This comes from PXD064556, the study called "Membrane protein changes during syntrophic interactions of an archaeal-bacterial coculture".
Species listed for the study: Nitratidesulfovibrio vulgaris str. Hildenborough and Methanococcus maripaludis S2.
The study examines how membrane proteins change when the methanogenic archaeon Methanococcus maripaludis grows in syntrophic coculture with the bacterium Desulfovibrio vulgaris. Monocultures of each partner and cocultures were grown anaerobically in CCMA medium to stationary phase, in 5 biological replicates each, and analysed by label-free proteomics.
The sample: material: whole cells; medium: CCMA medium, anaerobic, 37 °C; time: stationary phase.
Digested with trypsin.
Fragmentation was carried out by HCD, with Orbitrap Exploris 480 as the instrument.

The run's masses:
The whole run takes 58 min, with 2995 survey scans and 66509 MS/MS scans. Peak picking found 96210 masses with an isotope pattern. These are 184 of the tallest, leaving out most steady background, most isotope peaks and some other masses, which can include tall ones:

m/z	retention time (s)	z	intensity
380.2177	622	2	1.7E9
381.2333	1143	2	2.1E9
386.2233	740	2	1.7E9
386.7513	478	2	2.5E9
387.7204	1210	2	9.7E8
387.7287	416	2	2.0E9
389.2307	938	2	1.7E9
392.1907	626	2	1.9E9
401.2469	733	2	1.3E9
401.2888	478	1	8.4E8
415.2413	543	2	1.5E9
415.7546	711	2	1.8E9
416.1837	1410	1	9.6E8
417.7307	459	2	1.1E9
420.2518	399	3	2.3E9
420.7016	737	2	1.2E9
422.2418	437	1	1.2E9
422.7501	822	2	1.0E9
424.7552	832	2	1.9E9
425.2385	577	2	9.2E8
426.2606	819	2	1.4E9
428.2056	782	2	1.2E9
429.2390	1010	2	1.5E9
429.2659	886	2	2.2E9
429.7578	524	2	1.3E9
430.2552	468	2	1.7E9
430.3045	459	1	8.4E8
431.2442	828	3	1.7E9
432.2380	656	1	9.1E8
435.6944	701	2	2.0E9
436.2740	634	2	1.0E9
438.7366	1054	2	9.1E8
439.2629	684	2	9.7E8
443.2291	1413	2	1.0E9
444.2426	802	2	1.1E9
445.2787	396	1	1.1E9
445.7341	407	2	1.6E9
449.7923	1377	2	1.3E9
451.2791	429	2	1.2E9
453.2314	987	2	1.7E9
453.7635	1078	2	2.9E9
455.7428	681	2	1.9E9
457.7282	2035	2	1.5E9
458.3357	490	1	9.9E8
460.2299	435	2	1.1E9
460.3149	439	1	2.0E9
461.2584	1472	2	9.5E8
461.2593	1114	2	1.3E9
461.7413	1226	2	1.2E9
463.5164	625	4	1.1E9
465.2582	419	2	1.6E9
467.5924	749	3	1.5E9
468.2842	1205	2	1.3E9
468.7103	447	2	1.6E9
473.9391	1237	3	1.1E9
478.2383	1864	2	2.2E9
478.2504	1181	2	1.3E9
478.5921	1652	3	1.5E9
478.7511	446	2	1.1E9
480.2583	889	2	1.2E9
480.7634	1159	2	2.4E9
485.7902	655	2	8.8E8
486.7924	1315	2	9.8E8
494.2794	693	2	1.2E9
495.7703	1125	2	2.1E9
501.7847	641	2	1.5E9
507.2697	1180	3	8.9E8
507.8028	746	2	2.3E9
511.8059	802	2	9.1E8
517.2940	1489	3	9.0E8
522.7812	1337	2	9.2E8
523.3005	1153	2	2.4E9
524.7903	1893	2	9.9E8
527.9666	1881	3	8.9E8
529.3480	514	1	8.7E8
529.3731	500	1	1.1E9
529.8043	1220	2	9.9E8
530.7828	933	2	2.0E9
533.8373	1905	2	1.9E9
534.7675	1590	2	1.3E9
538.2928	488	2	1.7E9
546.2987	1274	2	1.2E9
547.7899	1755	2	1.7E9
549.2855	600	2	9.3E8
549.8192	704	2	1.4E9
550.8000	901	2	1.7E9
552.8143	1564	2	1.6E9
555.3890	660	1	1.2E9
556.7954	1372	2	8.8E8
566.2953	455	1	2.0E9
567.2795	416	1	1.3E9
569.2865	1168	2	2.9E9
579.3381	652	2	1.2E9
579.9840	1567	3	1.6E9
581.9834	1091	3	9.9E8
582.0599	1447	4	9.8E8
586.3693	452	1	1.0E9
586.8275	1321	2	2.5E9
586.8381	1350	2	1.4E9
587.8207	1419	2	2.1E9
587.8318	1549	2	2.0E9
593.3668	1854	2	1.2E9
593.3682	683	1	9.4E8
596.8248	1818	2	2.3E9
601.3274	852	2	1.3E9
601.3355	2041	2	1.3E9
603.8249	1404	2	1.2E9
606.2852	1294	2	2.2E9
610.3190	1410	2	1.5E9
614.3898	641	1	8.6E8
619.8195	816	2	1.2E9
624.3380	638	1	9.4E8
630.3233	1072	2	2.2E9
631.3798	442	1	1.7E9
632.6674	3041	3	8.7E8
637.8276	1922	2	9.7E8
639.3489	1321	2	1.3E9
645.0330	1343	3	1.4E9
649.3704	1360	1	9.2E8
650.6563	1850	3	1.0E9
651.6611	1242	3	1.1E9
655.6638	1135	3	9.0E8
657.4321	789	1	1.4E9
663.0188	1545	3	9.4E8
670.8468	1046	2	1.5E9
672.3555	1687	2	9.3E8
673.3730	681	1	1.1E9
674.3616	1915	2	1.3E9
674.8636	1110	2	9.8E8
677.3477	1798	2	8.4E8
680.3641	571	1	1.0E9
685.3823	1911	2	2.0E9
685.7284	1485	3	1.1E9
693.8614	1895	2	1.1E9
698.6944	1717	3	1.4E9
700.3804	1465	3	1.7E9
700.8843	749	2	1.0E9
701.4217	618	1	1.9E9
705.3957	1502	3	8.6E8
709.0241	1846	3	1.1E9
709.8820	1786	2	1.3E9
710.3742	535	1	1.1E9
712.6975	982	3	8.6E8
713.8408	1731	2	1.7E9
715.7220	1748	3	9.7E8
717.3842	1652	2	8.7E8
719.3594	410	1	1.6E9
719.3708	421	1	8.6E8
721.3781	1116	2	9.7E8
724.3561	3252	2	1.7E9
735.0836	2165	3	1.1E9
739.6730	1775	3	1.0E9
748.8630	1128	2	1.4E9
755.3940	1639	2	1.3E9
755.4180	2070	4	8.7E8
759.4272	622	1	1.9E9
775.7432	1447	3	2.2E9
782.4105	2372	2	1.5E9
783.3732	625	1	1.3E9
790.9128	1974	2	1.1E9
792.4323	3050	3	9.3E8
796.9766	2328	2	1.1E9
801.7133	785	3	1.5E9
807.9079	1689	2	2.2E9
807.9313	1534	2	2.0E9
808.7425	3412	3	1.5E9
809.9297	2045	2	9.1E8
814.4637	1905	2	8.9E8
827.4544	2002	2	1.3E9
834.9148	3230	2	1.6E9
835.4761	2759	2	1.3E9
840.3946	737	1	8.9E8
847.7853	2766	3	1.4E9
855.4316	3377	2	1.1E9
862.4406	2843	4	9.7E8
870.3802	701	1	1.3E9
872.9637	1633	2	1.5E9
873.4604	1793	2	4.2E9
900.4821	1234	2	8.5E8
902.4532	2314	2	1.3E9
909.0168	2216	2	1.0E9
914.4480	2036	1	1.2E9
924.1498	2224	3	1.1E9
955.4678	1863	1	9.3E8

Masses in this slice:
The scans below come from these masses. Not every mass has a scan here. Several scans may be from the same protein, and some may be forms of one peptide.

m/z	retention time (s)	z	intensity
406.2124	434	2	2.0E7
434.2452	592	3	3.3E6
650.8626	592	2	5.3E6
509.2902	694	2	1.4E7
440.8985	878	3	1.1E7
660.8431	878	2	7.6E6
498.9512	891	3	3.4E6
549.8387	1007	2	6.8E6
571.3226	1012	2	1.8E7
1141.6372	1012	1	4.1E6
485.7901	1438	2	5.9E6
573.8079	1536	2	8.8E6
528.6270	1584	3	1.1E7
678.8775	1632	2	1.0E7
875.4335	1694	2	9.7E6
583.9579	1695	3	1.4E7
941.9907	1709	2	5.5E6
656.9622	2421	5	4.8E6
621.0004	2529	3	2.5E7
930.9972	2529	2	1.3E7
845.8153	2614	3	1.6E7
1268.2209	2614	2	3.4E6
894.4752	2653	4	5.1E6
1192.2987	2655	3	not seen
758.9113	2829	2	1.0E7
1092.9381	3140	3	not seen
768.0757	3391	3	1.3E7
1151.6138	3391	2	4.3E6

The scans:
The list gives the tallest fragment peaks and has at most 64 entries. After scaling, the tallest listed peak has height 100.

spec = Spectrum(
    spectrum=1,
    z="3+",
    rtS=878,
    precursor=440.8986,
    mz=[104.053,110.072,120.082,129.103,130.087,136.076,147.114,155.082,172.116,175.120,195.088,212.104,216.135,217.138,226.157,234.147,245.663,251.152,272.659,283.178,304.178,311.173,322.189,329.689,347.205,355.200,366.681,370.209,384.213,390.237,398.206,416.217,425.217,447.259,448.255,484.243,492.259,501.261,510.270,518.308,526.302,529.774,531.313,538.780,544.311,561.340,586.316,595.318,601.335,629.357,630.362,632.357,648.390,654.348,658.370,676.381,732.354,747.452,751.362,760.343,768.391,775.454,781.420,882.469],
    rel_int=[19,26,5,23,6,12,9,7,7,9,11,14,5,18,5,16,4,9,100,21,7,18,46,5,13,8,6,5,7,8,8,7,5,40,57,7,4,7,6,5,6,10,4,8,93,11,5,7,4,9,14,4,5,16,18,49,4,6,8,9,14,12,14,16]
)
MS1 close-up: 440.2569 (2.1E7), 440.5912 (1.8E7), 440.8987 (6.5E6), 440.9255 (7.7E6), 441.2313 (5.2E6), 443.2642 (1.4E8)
What it could be:
1. MIGHTGYITTAR (confidence 99%)
Explained peaks:
ion	m/z
M immonium	104.053
H immonium	110.072
Y immonium	136.076
y1	175.120
int(GH)	195.088
a2	217.138
y5-NH3^2	272.659
y3	347.205
y4	448.255
y9-H2O^2	501.261
y9^2	510.270
y10-H2O^2	529.774
y10^2	538.780
y5-NH3	544.311
y5	561.340
y11-H2O^2	586.316
y11^2	595.318
a7	732.354
b7	760.343
y7	781.420
y8	882.469
Likely co-fragmented peptide: AIHPVTGVPGGVSK/3 at m/z 440.26, with y1 147.114, y2 234.147, b3 322.189, y4 390.237, y5 447.259, b5 518.308, b7 676.381, b8 775.454

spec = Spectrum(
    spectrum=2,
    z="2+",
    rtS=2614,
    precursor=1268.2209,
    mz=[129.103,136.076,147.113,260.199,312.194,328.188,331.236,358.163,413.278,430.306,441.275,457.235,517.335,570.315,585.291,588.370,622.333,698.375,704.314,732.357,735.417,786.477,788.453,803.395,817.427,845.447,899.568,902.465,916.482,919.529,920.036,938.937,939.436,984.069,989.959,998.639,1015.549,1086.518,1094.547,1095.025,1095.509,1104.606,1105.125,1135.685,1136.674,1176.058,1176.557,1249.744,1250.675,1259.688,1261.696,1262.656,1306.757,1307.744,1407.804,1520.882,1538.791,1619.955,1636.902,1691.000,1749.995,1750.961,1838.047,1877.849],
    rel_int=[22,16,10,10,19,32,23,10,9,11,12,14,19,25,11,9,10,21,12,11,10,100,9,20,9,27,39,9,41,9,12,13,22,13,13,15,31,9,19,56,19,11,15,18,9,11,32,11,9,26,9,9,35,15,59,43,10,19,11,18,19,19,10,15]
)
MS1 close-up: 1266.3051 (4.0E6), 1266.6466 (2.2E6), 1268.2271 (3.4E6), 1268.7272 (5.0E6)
What it could be:
1. IVDLEQFAVITGNHVLPTASVALK (confidence 99%)
Explained peaks:
ion	m/z
y1-H2O	129.103
y1	147.113
y2	260.199
int(LPT)	312.194
b3	328.188
y3	331.236
int(DLE)	358.163
y4-NH3	413.278
y4	430.306
b4	441.275
y5	517.335
b5	570.315
y6	588.370
b6	698.375
y8	786.477
b7	845.447
y9	899.568
b8	916.482
y18^2	919.529
y18^2 isotope	920.036
y10	998.639
b9	1015.549
y11	1135.685
y12	1249.744
precursor-NH3^2	1259.688
y13	1306.757
y14	1407.804
y15	1520.882
y16	1619.955
b15	1636.902
y17	1691.000
y18	1838.047

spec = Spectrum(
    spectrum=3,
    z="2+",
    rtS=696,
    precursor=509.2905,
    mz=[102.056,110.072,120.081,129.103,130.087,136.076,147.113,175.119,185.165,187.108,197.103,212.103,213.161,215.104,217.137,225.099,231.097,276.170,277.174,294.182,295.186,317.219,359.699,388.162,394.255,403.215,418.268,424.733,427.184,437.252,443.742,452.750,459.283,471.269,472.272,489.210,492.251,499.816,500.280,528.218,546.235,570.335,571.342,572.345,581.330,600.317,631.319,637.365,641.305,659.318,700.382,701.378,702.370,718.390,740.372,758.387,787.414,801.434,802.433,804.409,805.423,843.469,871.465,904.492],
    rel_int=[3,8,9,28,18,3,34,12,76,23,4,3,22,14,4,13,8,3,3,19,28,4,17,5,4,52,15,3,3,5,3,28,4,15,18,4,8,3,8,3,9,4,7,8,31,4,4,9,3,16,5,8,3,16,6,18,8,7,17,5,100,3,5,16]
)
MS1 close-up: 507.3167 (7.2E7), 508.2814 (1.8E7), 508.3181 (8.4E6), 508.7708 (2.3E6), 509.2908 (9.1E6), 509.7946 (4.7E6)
What it could be:
1. LVSHYTGIK (confidence 99%)
Explained peaks:
ion	m/z
H immonium	110.072
y1-H2O	129.103
y1-NH3	130.087
Y immonium	136.076
y1	147.113
a2	185.165
int(VS)	187.108
int(SH-CO)	197.103
b2	213.161
int(SH)	225.099
y3	317.219
y6^2	359.699
int(SHY)	388.162
y7^2	403.215
y4	418.268
b4	437.252
y8-H2O^2	443.742
y8^2	452.750
int(SHYT)	489.210
y5	581.330
b5	600.317
y6-H2O	700.382
y6	718.390
b7-H2O	740.372
b7	758.387
y7-H2O	787.414
y7	805.423
b8	871.465
y8	904.492

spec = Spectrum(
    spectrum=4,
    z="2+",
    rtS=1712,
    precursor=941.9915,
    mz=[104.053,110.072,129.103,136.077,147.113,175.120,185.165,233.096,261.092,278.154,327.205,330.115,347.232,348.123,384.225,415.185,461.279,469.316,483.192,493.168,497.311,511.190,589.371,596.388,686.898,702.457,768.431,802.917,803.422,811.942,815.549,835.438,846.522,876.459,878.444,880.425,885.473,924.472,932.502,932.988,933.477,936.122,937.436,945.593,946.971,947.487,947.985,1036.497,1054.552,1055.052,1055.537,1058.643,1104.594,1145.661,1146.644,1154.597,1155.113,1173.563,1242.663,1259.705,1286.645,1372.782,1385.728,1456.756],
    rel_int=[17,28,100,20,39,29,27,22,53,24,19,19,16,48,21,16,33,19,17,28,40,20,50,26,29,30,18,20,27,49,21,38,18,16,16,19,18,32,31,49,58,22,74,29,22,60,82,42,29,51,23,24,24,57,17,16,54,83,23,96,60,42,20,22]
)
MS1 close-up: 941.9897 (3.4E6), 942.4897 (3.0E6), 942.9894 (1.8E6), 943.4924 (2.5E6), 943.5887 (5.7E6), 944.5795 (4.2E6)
What it could be:
1. MESYLNSNEIIKNSLK (confidence 99%)
Explained peaks:
ion	m/z
M immonium	104.053
y1-H2O	129.103
Y immonium	136.077
y1	147.113
a2	233.096
b2	261.092
b3-H2O	330.115
y3	347.232
b3	348.123
y4	461.279
int(IIKN)	469.316
a4	483.192
b4	511.190
y5	589.371
y12^2	686.898
y6	702.457
y13^2	768.431
y14-NH3^2	803.422
y14^2	811.942
y7	815.549
y15^2	876.459
precursor-H2O^2	932.988
precursor-NH3^2	933.477
y9	1058.643
y10	1145.661
y11-NH3	1242.663
y11	1259.705
y12	1372.782

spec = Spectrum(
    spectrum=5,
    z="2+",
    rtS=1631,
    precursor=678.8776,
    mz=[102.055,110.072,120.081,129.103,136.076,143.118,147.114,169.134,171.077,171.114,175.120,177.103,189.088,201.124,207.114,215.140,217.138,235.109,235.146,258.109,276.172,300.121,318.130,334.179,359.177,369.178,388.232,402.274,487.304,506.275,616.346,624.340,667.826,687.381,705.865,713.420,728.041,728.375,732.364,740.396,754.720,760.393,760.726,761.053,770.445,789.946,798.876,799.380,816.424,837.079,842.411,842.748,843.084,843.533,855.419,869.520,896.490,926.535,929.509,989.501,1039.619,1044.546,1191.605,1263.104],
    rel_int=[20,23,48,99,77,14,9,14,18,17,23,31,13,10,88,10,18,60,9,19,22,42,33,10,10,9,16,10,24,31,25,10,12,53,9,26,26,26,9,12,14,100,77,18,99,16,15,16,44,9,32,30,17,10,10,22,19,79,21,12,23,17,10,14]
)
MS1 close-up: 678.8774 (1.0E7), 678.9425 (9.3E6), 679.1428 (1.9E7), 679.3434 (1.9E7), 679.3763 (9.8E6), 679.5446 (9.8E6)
What it could be:
1. TSELGVGPVDAALK (confidence 99%)
Explained peaks:
ion	m/z
E immonium	102.055
y1-H2O	129.103
y1	147.114
b2-H2O	171.077
b2	189.088
int(DAA)	258.109
b3-H2O	300.121
b3	318.130
int(GPVD)	369.178
y4	402.274
y7	713.420
y8	770.445
y9	869.520
y10	926.535
y11	1039.619
Likely co-fragmented peptide: AYVAGEFKPNAGAHSGRDWGKFDIEAEVVNR/5 at m/z 678.94, with y1 175.120, b2 235.109, b3 334.179, y3 388.232, y4 487.304, y5 616.346, y6 687.381, y7 816.424, y8 929.509, y10 1191.605

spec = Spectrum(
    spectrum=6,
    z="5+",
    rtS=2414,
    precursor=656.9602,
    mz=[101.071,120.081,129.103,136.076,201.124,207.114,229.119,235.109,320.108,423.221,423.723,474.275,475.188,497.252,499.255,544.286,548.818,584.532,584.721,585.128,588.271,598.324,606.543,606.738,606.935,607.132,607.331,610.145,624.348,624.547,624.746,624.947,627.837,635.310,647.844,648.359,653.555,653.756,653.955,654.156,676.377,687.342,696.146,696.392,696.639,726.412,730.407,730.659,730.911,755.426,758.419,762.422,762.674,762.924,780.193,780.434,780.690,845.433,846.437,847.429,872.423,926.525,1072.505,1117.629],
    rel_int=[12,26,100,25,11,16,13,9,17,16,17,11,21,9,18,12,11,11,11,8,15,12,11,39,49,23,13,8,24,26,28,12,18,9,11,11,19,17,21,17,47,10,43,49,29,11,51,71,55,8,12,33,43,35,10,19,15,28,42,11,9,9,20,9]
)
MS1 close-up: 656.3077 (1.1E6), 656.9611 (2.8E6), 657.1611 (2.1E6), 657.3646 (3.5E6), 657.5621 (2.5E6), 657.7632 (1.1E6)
What it could be:
1. YAQHGTIVLRDPVRDEQILEAVRDAFIR (confidence 60%)
Explained peaks:
ion	m/z
Q immonium	101.071
F immonium	120.081
Y immonium	136.076
a2	207.114
b2	235.109
y8^2	474.275
y25^5	584.532
y27^5	624.348
y27^5 isotope	624.547
y27^5 2nd isotope	624.746
y27^5 3rd isotope	624.947
b11^2	627.837
precursor-NH3^5	653.555
precursor-NH3^5 isotope	653.756
precursor-NH3^5 2nd isotope	653.955
precursor-NH3^5 3rd isotope	654.156
y17^3	676.377
y13^2	780.434

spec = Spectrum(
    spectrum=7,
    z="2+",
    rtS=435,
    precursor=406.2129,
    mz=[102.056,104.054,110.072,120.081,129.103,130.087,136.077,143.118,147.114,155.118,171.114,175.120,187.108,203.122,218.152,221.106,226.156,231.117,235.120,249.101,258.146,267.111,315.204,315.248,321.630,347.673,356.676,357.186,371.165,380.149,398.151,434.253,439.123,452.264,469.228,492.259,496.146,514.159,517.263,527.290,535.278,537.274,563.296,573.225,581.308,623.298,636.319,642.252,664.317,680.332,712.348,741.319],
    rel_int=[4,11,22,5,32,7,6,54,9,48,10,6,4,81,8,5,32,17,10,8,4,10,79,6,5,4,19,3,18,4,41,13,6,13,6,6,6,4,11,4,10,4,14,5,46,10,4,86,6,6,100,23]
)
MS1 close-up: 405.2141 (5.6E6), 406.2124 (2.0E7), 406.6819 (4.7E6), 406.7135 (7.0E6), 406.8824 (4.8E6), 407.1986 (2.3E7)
What it could be:
1. VMEHPKA (confidence 99%)
Explained peaks:
ion	m/z
E immonium	102.056
M immonium	104.054
H immonium	110.072
a2	203.122
y2	218.152
int(PK)	226.156
b2	231.117
int(HP)	235.120
int(EH-H2O)	249.101
int(EH)	267.111
y3	315.204
y6-H2O^2	347.673
y6^2	356.676
int(MEH)	398.151
y4-H2O	434.253
y4	452.264
int(EHPK)	492.259
y5-H2O	563.296
y5	581.308
y6	712.348

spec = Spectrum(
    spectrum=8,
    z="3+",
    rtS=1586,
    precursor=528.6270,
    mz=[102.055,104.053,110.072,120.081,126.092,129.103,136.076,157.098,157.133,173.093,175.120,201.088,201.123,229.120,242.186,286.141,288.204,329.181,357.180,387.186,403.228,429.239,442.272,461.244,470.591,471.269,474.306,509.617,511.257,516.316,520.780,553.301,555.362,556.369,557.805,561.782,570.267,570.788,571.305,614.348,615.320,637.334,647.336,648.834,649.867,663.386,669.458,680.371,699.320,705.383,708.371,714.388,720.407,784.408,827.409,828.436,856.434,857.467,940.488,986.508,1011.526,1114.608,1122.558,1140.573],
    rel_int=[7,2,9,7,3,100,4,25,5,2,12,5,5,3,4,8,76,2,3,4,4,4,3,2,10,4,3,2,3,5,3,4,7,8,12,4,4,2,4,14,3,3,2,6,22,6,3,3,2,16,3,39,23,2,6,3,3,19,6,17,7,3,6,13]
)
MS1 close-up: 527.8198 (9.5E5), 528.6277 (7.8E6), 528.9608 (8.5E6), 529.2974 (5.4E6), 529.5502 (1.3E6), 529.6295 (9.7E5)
What it could be:
1. GVEALKEHGFLDIR (confidence 99%)
Explained peaks:
ion	m/z
E immonium	102.055
H immonium	110.072
F immonium	120.081
a2	129.103
b2	157.098
int(EA-CO)	173.093
y1	175.120
int(EA)	201.088
int(VE-CO)	201.123
int(VE)	229.120
int(LK)	242.186
b3	286.141
y2	288.204
a4	329.181
b4	357.180
y3	403.228
y7^2	429.239
b9^2	461.244
y13^3	509.617
y4	516.316
y9^2	557.805
y10^2	614.348
b12^2	648.834
y11^2	649.867
y5	663.386
b13^2	705.383
y12^2	714.388
y6	720.407
y7	857.467
y8	986.508
y9	1114.608

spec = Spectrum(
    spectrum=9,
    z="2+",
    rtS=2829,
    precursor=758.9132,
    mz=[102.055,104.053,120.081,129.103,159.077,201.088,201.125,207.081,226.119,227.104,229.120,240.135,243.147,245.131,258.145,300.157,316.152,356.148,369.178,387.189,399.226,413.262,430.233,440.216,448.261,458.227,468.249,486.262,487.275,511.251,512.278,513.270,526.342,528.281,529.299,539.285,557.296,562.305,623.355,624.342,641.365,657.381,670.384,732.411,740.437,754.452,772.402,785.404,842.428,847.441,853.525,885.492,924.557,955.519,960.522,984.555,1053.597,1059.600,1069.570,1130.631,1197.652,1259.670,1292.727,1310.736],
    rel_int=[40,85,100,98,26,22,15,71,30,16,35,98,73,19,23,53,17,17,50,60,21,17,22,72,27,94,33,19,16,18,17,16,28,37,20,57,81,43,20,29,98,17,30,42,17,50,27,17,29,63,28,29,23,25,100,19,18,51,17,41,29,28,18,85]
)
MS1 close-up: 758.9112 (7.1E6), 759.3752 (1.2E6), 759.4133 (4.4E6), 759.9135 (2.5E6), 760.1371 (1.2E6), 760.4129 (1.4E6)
What it could be:
1. ASVEAVIDGINKLMG (confidence 99%)
Explained peaks:
ion	m/z
E immonium	102.055
M immonium	104.053
b2	159.077
int(EA)	201.088
int(VE-CO)	201.125
y2	207.081
int(VE)	229.120
b3-H2O	240.135
int(NK)	243.147
int(LM)	245.131
b3	258.145
int(VEA)	300.157
int(SVE)	316.152
b4-H2O	369.178
b4	387.189
int(VEAV)	399.226
a5	430.233
b5-H2O	440.216
y4	448.261
b5	458.227
int(NKLM)	487.275
a6	529.299
b6-H2O	539.285
b6	557.296
y5	562.305
b7	670.384
y7	732.411
b8	785.404
b9	842.428
y8	847.441
b10	955.519
y9	960.522
y10	1059.600
y11	1130.631
b12	1197.652
y12	1259.670
b13-H2O	1292.727
b13	1310.736

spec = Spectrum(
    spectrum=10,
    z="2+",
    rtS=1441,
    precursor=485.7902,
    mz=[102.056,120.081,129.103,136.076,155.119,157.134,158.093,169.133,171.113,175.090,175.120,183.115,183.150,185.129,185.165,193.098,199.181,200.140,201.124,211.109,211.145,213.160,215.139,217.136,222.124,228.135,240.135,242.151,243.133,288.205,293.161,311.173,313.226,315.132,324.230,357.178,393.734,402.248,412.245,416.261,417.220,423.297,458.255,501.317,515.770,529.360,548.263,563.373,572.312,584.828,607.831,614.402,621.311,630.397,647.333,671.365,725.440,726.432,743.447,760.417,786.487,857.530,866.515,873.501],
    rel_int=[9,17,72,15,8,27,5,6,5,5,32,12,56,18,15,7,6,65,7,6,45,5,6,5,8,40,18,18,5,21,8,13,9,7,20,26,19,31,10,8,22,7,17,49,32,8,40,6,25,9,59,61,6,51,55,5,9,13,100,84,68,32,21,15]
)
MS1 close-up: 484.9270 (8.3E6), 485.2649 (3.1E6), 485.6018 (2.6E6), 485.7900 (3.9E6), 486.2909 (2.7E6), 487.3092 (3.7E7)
What it could be:
1. NLEIVGAVR (confidence 99%)
Explained peaks:
ion	m/z
E immonium	102.056
y1-NH3	158.093
y1	175.120
a2	200.140
b2-NH3	211.109
b2	228.135
b3	357.178
y4	402.248
y5	501.317
y6	614.402
y7-H2O	725.440
y7	743.447
Likely co-fragmented peptide: LAGVTLIQR/2 at m/z 485.81, with b2 185.129, b3 242.151, y3 416.261, y5 630.397, y7 786.487, y8 857.530

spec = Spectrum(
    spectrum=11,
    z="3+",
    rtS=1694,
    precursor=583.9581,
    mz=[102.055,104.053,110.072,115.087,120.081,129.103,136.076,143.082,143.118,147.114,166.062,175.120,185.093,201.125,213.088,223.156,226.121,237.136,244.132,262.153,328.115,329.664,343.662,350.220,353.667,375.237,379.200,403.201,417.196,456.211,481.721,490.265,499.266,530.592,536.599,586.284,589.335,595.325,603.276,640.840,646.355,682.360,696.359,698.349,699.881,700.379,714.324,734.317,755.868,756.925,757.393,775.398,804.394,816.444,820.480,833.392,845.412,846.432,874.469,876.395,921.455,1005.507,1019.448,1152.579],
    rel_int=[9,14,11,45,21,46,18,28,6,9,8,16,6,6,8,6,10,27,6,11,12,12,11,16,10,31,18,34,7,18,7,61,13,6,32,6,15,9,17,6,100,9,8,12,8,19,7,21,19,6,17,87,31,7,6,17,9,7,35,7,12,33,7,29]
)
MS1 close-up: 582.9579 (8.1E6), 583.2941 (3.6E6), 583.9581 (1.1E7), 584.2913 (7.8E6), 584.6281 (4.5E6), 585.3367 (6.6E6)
What it could be:
1. AAPDDKFMVEGVDLSR (confidence 99%)
Explained peaks:
ion	m/z
E immonium	102.055
M immonium	104.053
a2	115.087
F immonium	120.081
b2	143.082
y1	175.120
int(PD-CO)	185.093
int(LS)	201.125
int(PD)	213.088
int(DK)	244.132
y2	262.153
int(PDD)	328.115
y3	375.237
y7-H2O^2	379.200
int(PDDK)	456.211
y4	490.265
y14^3	536.599
y5	589.335
int(PDDKF)	603.276
y11^2	640.840
y6	646.355
y12^2	698.349
int(PDDKFM)	734.317
y13^2	755.868
y7-H2O	757.393
y7	775.398
y14^2	804.394
y8	874.469
b8	876.395
y9	1005.507
y10	1152.579

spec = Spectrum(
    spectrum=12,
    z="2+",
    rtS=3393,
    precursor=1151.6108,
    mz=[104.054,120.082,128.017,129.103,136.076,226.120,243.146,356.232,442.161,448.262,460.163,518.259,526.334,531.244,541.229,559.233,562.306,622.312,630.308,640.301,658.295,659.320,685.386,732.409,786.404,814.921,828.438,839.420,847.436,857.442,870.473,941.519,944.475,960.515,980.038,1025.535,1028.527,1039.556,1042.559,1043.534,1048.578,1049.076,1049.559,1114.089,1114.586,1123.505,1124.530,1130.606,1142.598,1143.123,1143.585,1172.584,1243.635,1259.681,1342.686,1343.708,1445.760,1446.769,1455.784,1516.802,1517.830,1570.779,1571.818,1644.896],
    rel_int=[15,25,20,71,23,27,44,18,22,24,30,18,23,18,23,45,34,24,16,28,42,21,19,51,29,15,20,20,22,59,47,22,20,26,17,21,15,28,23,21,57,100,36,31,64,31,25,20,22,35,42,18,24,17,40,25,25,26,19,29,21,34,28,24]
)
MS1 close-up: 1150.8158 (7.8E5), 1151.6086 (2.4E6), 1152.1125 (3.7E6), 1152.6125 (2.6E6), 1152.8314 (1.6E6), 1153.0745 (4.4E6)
Compared with scan 9, this peptide measures about 785.40 Da heavier. Recurring here: that scan's y4, y5, y7, y8, y9, y11 and y12. Shifted by that mass: that scan's b2 to 944.475 (b10 here), b3 to 1043.534 (b11 here), b4 to 1172.584 (b12 here), b5 to 1243.635 (b13 here), b6 to 1342.686 (b14 here).
What it could be:
1. ATGDDVVKASVEAVIDGINKLMG (confidence 99%)
Explained peaks:
ion	m/z
M immonium	104.054
int(NK)	243.146
int(INK)	356.232
b5-H2O	442.161
y4	448.262
b5	460.163
a6	531.244
b6-H2O	541.229
b6	559.233
y5	562.306
b13^2	622.312
a7	630.308
b7-H2O	640.301
b7	658.295
y7	732.409
b8	786.404
b9-H2O	839.420
y8	847.436
b9	857.442
b10	944.475
y9	960.515
b11-H2O	1025.535
y20-NH3^2	1028.527
b21-H2O^2	1039.556
y10-NH3	1042.559
b11	1043.534
b21^2	1048.578
b21^2 isotope	1049.076
b22^2	1114.089
b22^2 isotope	1114.586
y11	1130.606
precursor-H2O^2	1142.598
b12	1172.584
b13	1243.635
y12	1259.681
b14	1342.686
y14	1445.760
y14 isotope	1446.769
b15	1455.784
y15	1516.802
b16	1570.779
y16	1644.896

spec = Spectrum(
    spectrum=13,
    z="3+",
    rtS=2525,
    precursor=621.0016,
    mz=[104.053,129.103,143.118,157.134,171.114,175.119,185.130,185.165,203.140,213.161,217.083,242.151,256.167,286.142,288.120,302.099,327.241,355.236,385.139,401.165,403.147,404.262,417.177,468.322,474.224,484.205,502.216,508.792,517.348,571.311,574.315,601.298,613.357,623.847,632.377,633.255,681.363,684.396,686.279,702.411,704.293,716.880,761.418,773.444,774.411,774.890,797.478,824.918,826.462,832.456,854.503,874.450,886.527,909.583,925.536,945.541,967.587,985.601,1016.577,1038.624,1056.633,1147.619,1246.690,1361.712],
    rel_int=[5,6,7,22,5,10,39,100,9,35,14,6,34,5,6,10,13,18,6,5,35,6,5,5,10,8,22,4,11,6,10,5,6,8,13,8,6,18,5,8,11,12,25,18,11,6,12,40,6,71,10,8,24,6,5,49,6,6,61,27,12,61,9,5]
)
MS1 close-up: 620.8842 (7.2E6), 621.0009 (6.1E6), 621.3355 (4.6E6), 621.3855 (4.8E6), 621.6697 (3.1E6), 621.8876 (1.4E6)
What it could be:
1. IVTDADVMAIAEDITKR (confidence 99%)
Explained peaks:
ion	m/z
M immonium	104.053
y1	175.119
a2	185.165
b2	213.161
int(TD)	217.083
int(ADV)	286.142
int(TDA)	288.120
int(DAD)	302.099
int(DADV)	401.165
int(TDAD)	403.147
y3	404.262
y9^2	508.792
y4	517.348
y10^2	574.315
y11^2	623.847
y5	632.377
y12^2	681.363
y13^2	716.880
y6	761.418
y15^2	824.918
y7	832.456
y16^2	874.450
y8	945.541
y9	1016.577
y10	1147.619
y11	1246.690
y12	1361.712
Likely co-fragmented peptide: IAAVLAKIEELA/2 at m/z 620.88, with b2 185.130, y2 203.140, b3 256.167, b4 355.236, b5 468.322, y6 702.411, y7 773.444, y8 886.527, b9 909.583, y9 985.601, b10 1038.624, y10 1056.633

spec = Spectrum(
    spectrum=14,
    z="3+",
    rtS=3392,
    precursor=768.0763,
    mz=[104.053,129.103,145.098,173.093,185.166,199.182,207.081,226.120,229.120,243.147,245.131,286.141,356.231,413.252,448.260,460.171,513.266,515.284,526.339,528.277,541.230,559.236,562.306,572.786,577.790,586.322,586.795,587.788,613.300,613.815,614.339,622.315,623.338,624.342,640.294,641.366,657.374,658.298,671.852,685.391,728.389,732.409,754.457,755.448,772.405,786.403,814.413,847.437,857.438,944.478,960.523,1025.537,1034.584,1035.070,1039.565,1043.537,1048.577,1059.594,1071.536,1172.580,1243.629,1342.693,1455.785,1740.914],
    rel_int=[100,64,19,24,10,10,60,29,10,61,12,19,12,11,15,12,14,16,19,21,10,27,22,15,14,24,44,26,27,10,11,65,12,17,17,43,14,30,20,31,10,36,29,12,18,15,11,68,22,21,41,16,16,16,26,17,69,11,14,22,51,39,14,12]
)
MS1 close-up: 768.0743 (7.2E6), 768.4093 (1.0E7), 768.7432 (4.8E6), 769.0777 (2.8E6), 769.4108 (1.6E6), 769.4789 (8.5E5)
The same neutral mass as scan 12, at another charge and at about the same time. The peaks in common include that scan's b14, b15, b21^2, y4, y5, y7, y8 and y9.
What it could be:
1. ATGDDVVKASVEAVIDGINKLMG (confidence 99%)
Explained peaks:
ion	m/z
M immonium	104.053
a2	145.098
b2	173.093
y2	207.081
int(VE)	229.120
int(NK)	243.147
int(LM)	245.131
int(IDG)	286.141
int(INK)	356.231
int(GINK)	413.252
y4	448.260
b5	460.171
b11-H2O^2	513.266
b6-H2O	541.230
b6	559.236
y5	562.306
b12-H2O^2	577.790
b12^2	586.795
b13-H2O^2	613.300
b13^2	622.315
b7-H2O	640.294
b7	658.298
b14^2	671.852
b15^2	728.389
y7	732.409
b8	786.403
b17^2	814.413
y8	847.437
b9	857.438
b10	944.478
y9	960.523
b11-H2O	1025.537
b21-H2O^2	1039.565
b11	1043.537
b21^2	1048.577
y10	1059.594
b12	1172.580
b13	1243.629
b14	1342.693
b15	1455.785
b18	1740.914

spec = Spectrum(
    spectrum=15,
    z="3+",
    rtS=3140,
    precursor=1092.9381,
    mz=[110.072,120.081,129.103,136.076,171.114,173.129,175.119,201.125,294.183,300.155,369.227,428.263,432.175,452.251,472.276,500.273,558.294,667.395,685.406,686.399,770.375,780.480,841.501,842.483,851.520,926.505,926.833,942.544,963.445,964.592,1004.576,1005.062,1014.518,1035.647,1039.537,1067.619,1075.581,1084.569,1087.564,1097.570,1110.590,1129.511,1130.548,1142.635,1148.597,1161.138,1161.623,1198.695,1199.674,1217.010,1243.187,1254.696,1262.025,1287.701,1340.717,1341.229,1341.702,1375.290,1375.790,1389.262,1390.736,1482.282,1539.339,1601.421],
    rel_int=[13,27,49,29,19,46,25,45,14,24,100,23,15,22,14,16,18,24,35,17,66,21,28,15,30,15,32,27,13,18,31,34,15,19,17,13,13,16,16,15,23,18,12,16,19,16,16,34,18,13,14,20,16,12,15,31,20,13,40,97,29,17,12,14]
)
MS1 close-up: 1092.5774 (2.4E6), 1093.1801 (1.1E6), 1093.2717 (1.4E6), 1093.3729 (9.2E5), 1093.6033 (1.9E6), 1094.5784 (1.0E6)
What it could be:
1. TVLGEPPVYTPDPKDIQDIYALALNALPPR (confidence 90%)
Explained peaks:
ion	m/z
Y immonium	136.076
a2	173.129
y1	175.119
b2	201.125
int(PPV)	294.183
int(LGE)	300.155
y3	369.227
a5	472.276
b5	500.273
int(PPVYT)	558.294
y6	667.395
y7	780.480
y8	851.520
y9	964.592
y18^2	1004.576
y10	1035.647
b10-H2O	1039.537
y20^2	1110.590
b21-NH3^2	1148.597
y21^2	1161.138
y11	1198.695
y24^2	1340.717
y24^2 isotope	1341.229
y25^2	1389.262
y27^2	1482.282

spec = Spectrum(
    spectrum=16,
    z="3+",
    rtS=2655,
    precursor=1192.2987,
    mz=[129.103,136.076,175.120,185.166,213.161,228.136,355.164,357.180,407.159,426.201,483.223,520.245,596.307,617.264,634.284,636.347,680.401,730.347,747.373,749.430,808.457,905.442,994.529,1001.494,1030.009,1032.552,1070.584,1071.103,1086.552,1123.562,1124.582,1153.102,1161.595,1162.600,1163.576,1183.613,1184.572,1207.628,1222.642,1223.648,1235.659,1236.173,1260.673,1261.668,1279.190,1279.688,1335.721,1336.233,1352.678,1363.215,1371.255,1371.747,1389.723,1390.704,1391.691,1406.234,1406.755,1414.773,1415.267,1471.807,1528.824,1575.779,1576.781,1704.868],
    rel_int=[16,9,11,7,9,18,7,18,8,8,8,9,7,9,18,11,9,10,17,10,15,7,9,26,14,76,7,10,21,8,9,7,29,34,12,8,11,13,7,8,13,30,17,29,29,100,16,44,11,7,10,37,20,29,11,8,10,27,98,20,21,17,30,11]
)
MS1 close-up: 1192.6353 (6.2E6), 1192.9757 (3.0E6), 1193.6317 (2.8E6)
What it could be:
1. LNEYNISAISGGTDAIAEVTVRLENQEKEVIAK (confidence 90%)
Explained peaks:
ion	m/z
y1-H2O	129.103
Y immonium	136.076
b2	228.136
b3	357.180
int(NEY)	407.159
b4	520.245
b5-NH3	617.264
b5	634.284
b6-NH3	730.347
b6	747.373
b8	905.442
b9-NH3	1001.494
y19^2	1070.584
b11	1162.600
y23^2	1235.659
y24^2	1279.190
y25^2	1335.721
y25^2 isotope	1336.233
y26^2	1371.255
y27-NH3^2	1406.234
y27^2	1414.773
Likely co-fragmented peptide: VLLGPEAQWEVEPGELYNLAR/2 at m/z 1192.13, with y1 175.120, b2 213.161, y5 636.347, b7 680.401, b8 808.457, y9 1032.552, y10 1161.595, y11 1260.673

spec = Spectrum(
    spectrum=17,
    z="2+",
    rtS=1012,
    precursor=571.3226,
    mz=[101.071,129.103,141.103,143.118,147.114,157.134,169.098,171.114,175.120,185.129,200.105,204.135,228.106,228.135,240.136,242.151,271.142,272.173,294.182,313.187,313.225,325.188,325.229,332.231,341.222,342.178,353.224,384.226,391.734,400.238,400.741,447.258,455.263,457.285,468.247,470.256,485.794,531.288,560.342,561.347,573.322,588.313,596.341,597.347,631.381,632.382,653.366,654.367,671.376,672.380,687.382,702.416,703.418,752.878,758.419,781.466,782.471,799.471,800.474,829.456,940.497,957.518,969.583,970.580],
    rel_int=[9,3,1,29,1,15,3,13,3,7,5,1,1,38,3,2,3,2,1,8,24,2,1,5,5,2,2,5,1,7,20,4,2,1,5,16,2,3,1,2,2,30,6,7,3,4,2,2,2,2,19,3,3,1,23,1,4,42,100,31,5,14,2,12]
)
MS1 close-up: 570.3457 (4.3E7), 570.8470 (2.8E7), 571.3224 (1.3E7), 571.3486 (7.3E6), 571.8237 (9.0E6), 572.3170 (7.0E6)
What it could be:
1. AIQAAVGENIR (confidence 99%)
Explained peaks:
ion	m/z
Q immonium	101.071
a2	157.134
y1	175.120
b2	185.129
int(AAV)	242.151
int(QAA)	271.142
b3	313.187
b4	384.226
b5	455.263
y9-H2O^2	470.256
y4	531.288
y5	588.313
y6	687.382
y7	758.419
y8	829.456
y9-NH3	940.497
y9	957.518
Likely co-fragmented peptide: AVGIPAAIDKGK/2 at m/z 570.35, with y1 147.114, b2 171.114, y2 204.135, b3 228.135, y3 332.231, b4 341.222, y4 447.258, y5 560.342, y6 631.381, y7 702.416, y8 799.471, y10 969.583

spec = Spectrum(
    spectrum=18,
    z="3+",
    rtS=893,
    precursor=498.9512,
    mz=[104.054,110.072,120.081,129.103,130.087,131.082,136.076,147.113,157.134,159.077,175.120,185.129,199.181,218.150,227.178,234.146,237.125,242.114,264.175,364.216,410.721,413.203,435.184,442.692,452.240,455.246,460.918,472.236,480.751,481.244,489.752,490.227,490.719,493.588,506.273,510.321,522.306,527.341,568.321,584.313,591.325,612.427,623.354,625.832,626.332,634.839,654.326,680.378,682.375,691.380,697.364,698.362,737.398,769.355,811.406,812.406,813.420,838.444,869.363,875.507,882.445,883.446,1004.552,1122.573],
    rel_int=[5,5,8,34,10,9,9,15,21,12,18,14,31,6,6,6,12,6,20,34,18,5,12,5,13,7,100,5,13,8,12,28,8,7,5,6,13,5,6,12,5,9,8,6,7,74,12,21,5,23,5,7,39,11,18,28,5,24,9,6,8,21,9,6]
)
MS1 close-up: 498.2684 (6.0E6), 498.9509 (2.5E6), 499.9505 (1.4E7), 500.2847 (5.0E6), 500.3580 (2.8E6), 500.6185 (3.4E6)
What it could be:
1. IITYEKRPEFAK (confidence 99%)
Explained peaks:
ion	m/z
F immonium	120.081
y1-H2O	129.103
y1-NH3	130.087
Y immonium	136.076
y1	147.113
a2	199.181
y2	218.150
b2	227.178
y9^2	584.313
y5	591.325
y10-H2O^2	625.832
y10-NH3^2	626.332
y10^2	634.839
y11-H2O^2	682.375
y11^2	691.380
y7	875.507
y8	1004.552
Likely co-fragmented peptide: GTTGGTFTVR/2 at m/z 498.76, with b2 159.077, y1 175.120, y4 522.306, y5 623.354, y6 680.378, y7 737.398, y8 838.444

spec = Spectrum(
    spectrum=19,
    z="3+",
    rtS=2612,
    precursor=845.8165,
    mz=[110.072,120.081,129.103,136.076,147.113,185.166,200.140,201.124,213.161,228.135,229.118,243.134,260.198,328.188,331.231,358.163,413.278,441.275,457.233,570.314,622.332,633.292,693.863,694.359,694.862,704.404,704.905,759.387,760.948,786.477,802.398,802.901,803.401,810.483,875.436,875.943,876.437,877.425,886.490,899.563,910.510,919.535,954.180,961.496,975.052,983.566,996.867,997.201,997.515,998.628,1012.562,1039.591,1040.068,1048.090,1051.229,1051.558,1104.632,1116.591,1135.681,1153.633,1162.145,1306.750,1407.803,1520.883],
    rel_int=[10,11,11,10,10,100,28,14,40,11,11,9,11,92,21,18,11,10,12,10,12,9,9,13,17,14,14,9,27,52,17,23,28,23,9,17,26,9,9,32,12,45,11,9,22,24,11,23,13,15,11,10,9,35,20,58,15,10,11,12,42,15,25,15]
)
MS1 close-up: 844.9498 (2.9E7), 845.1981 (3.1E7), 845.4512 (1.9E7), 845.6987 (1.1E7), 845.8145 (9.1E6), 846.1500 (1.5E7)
Same neutral mass as scan 2, in a different charge state and at about the same time. Recurring here: that scan's y8, y9, y10, y11, y13, y14, y15 and y18^2.
What it could be:
1. IVDLEQFAVITGNHVLPTASVALK (confidence 99%)
Explained peaks:
ion	m/z
H immonium	110.072
F immonium	120.081
y1-H2O	129.103
y1	147.113
a2	185.166
int(DL-CO)	201.124
b2	213.161
int(DL)	229.118
int(LE)	243.134
y2	260.198
b3	328.188
y3	331.231
int(DLE)	358.163
y4-NH3	413.278
b4	441.275
int(VDLE)	457.233
b5	570.314
y14^2	704.404
y14^2 isotope	704.905
y15^2	760.948
y8	786.477
y16^2	810.483
y9	899.563
y18^2	919.535
y19-NH3^2	975.052
y19^2	983.566
y10	998.628
y20^2	1048.090
y21^2	1104.632
y11	1135.681
y22-NH3^2	1153.633
y22^2	1162.145
y13	1306.750
y14	1407.803
y15	1520.883

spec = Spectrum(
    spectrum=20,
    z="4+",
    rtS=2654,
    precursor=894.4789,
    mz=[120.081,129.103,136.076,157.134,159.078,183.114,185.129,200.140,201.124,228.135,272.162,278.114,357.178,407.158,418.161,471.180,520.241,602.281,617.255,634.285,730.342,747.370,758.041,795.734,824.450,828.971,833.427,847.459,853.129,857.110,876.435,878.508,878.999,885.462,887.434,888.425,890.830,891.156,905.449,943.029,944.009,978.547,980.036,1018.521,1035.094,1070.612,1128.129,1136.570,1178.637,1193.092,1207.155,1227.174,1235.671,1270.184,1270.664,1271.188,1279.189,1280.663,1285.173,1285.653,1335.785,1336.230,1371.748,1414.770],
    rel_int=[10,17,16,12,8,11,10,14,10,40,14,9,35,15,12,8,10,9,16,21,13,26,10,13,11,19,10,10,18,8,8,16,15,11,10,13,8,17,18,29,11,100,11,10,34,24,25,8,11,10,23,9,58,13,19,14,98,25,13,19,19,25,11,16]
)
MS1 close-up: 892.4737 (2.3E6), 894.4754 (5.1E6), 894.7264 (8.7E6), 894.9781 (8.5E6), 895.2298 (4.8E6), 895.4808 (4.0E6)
The same neutral mass as scan 16, at another charge and at about the same time. Recurring here: scan 16's b3, b4, b5, b6, b8, y23^2, y24^2 and y27^2.
What it could be:
1. LNEYNISAISGGTDAIAEVTVRLENQEKEVIAK (confidence 99%)
Explained peaks:
ion	m/z
y1-H2O	129.103
Y immonium	136.076
int(AI-CO)	157.134
int(SA)	159.078
int(AI)	185.129
a2	200.140
y2-NH3	201.124
b2	228.135
int(ISA)	272.162
int(YN)	278.114
b3	357.178
int(NEY)	407.158
b4	520.241
b5-NH3	617.255
b5	634.285
b6-NH3	730.342
b6	747.370
y14^2	828.971
y24^3	853.129
y15^2	878.508
b8-H2O	887.434
b8-NH3	888.425
y25^3	890.830
b8	905.449
y16^2	943.029
y17^2	978.547
b9	1018.521
y18^2	1035.094
y19^2	1070.612
y20^2	1128.129
y21^2	1178.637
y22^2	1207.155
y23-NH3^2	1227.174
y23^2	1235.671
y24-H2O^2	1270.184
y24-NH3^2	1270.664
y24^2	1279.189
y27^2	1414.770

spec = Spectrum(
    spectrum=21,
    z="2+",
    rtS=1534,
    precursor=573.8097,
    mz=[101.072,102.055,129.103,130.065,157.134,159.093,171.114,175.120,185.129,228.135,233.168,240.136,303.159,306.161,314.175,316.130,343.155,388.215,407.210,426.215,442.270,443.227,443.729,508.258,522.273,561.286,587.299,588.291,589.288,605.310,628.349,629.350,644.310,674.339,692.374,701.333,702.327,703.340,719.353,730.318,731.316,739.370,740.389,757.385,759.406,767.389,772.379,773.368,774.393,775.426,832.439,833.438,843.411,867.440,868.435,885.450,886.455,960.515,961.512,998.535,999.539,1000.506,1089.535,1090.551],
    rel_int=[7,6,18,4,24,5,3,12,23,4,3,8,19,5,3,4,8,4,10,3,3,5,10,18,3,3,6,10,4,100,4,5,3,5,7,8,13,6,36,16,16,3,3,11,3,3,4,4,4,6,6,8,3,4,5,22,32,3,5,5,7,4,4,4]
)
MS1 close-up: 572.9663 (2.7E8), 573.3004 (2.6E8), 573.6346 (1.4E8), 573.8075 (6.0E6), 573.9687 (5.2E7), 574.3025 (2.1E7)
What it could be: no peptide assigned
Several fragments fit a peptide of similar m/z: LAEKWEQINPTTMR/3 at m/z 572.97, with y1 175.120, b2 185.129, y2 306.161, y3 407.210, y4 508.258, y5 605.310, b5 628.349, y6 719.353, b6 757.385, y7 832.439, b7 885.450, b8 998.535, y9 1089.535

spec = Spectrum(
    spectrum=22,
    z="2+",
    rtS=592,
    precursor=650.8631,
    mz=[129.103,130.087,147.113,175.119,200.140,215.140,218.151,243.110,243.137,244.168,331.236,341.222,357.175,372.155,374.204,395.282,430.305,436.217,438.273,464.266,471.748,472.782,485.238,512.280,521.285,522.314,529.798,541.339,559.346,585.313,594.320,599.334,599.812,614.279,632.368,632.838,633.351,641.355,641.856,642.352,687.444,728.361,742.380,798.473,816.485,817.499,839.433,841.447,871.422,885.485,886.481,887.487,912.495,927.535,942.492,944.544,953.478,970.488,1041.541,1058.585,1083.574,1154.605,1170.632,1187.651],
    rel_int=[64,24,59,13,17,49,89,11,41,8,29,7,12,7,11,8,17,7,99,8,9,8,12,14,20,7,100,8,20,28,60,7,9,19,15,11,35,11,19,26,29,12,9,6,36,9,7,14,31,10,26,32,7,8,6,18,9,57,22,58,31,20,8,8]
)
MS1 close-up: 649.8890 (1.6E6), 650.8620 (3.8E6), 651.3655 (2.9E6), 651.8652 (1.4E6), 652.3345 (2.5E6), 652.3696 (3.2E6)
What it could be:
1. LENQEKEVIAK (confidence 99%)
Explained peaks:
ion	m/z
y1-H2O	129.103
y1-NH3	130.087
y1	147.113
y2-H2O	200.140
a2	215.140
y2	218.151
int(NQ)	243.110
b2	243.137
y3	331.236
b3	357.175
int(ENQ)	372.155
y4	430.305
b7^2	436.217
y8-NH3^2	464.266
y8^2	472.782
b4	485.238
y9-NH3^2	521.285
y9^2	529.798
y5-H2O	541.339
y5	559.346
y10-H2O^2	585.313
y10^2	594.320
b5	614.279
precursor-H2O^2	641.856
precursor-NH3^2	642.352
y6	687.444
b6	742.380
y7-H2O	798.473
y7	816.485
b7	871.422
a8	942.492
y8	944.544
b8	970.488
y9	1058.585
b9	1083.574
b10	1154.605

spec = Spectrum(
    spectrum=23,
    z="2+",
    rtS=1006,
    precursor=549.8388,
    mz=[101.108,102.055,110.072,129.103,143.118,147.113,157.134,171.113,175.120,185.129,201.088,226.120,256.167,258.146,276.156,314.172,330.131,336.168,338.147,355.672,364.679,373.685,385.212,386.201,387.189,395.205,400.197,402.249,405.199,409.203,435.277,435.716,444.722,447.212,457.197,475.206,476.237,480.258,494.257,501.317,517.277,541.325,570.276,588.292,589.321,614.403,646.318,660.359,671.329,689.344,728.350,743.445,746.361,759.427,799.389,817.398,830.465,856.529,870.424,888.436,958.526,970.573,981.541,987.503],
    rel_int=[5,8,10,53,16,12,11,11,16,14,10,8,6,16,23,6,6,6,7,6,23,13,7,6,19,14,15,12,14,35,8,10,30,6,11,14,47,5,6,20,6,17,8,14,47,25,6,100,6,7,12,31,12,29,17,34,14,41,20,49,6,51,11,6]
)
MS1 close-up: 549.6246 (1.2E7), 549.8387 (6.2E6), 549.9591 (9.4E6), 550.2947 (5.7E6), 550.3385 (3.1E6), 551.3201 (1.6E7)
Compared with scan 10, this peptide measures about 128.10 Da heavier. Recurring here: that scan's y1, y4, y5, y6 and y7.
What it could be:
1. KNLEIVGAVR (confidence 99%)
Explained peaks:
ion	m/z
a1	101.108
E immonium	102.055
y1	175.120
b2-NH3	226.120
y4	402.249
y5	501.317
precursor-NH3^2	541.325
y6	614.403
y7	743.445
y8	856.529
y9	970.573

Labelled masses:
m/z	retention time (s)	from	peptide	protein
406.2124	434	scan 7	VMEHPKA	Late competence development protein ComFB (Q728W3)
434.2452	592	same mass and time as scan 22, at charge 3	LENQEKEVIAK	leuA
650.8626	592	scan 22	LENQEKEVIAK	leuA
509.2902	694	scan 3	LVSHYTGIK	leuA
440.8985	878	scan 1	MIGHTGYITTAR	SAM (And some other nucleotide) binding motif (Q6LXH6)
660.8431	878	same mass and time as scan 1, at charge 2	MIGHTGYITTAR	SAM (And some other nucleotide) binding motif (Q6LXH6)
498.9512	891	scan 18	IITYEKRPEFAK	SAM (And some other nucleotide) binding motif (Q6LXH6)
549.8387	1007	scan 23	KNLEIVGAVR	SAM (And some other nucleotide) binding motif (Q6LXH6)
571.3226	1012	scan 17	AIQAAVGENIR	leuA
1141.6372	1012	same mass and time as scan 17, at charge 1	AIQAAVGENIR	leuA
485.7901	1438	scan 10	NLEIVGAVR	SAM (And some other nucleotide) binding motif (Q6LXH6)
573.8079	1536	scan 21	unknown	-
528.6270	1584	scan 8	GVEALKEHGFLDIR	SAM (And some other nucleotide) binding motif (Q6LXH6)
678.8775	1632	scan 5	TSELGVGPVDAALK	leuA
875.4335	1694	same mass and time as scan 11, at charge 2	AAPDDKFMVEGVDLSR	Late competence development protein ComFB (Q728W3)
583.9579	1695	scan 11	AAPDDKFMVEGVDLSR	Late competence development protein ComFB (Q728W3)
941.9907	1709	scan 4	MESYLNSNEIIKNSLK	leuA
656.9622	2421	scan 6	YAQHGTIVLRDPVRDEQILEAVRDAFIR (uncertain)	Late competence development protein ComFB (Q728W3), if the peptide is right
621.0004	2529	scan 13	IVTDADVMAIAEDITKR	leuA
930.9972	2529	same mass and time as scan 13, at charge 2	IVTDADVMAIAEDITKR	leuA
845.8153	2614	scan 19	IVDLEQFAVITGNHVLPTASVALK	leuA
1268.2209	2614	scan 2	IVDLEQFAVITGNHVLPTASVALK	leuA
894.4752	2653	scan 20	LNEYNISAISGGTDAIAEVTVRLENQEKEVIAK	leuA
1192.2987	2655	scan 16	LNEYNISAISGGTDAIAEVTVRLENQEKEVIAK	leuA
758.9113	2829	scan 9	ASVEAVIDGINKLMG	leuA
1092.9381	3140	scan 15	TVLGEPPVYTPDPKDIQDIYALALNALPPR	Late competence development protein ComFB (Q728W3)
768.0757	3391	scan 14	ATGDDVVKASVEAVIDGINKLMG	leuA
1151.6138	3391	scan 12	ATGDDVVKASVEAVIDGINKLMG	leuA

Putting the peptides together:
- Scans 1, 8, 10, 18 and 23: 5 peptides of SAM (And some other nucleotide) binding motif (MMP1375, Q6LXH6, Methanococcus maripaludis). These scans cover residues 115-126, 130-139, 222-235 and 257-268 of its 292 residues.
- Scans 2, 3, 4, 5, 9, 12, 13, 14, 16, 17, 19, 20 and 22: 10 peptides of 2-isopropylmalate synthase (leuA, Q6LYC8, Methanococcus maripaludis). These scans cover residues 1-16, 280-288, 380-396, 403-426 and 434-514 of its 514 residues.
- Scans 7, 11 and 15: 3 peptides of Late competence development protein ComFB (DVU_2489, Q728W3, Nitratidesulfovibrio vulgaris). These scans cover residues 158-173, 188-217 and 246-252 of its 252 residues. Scan 6 may belong here too.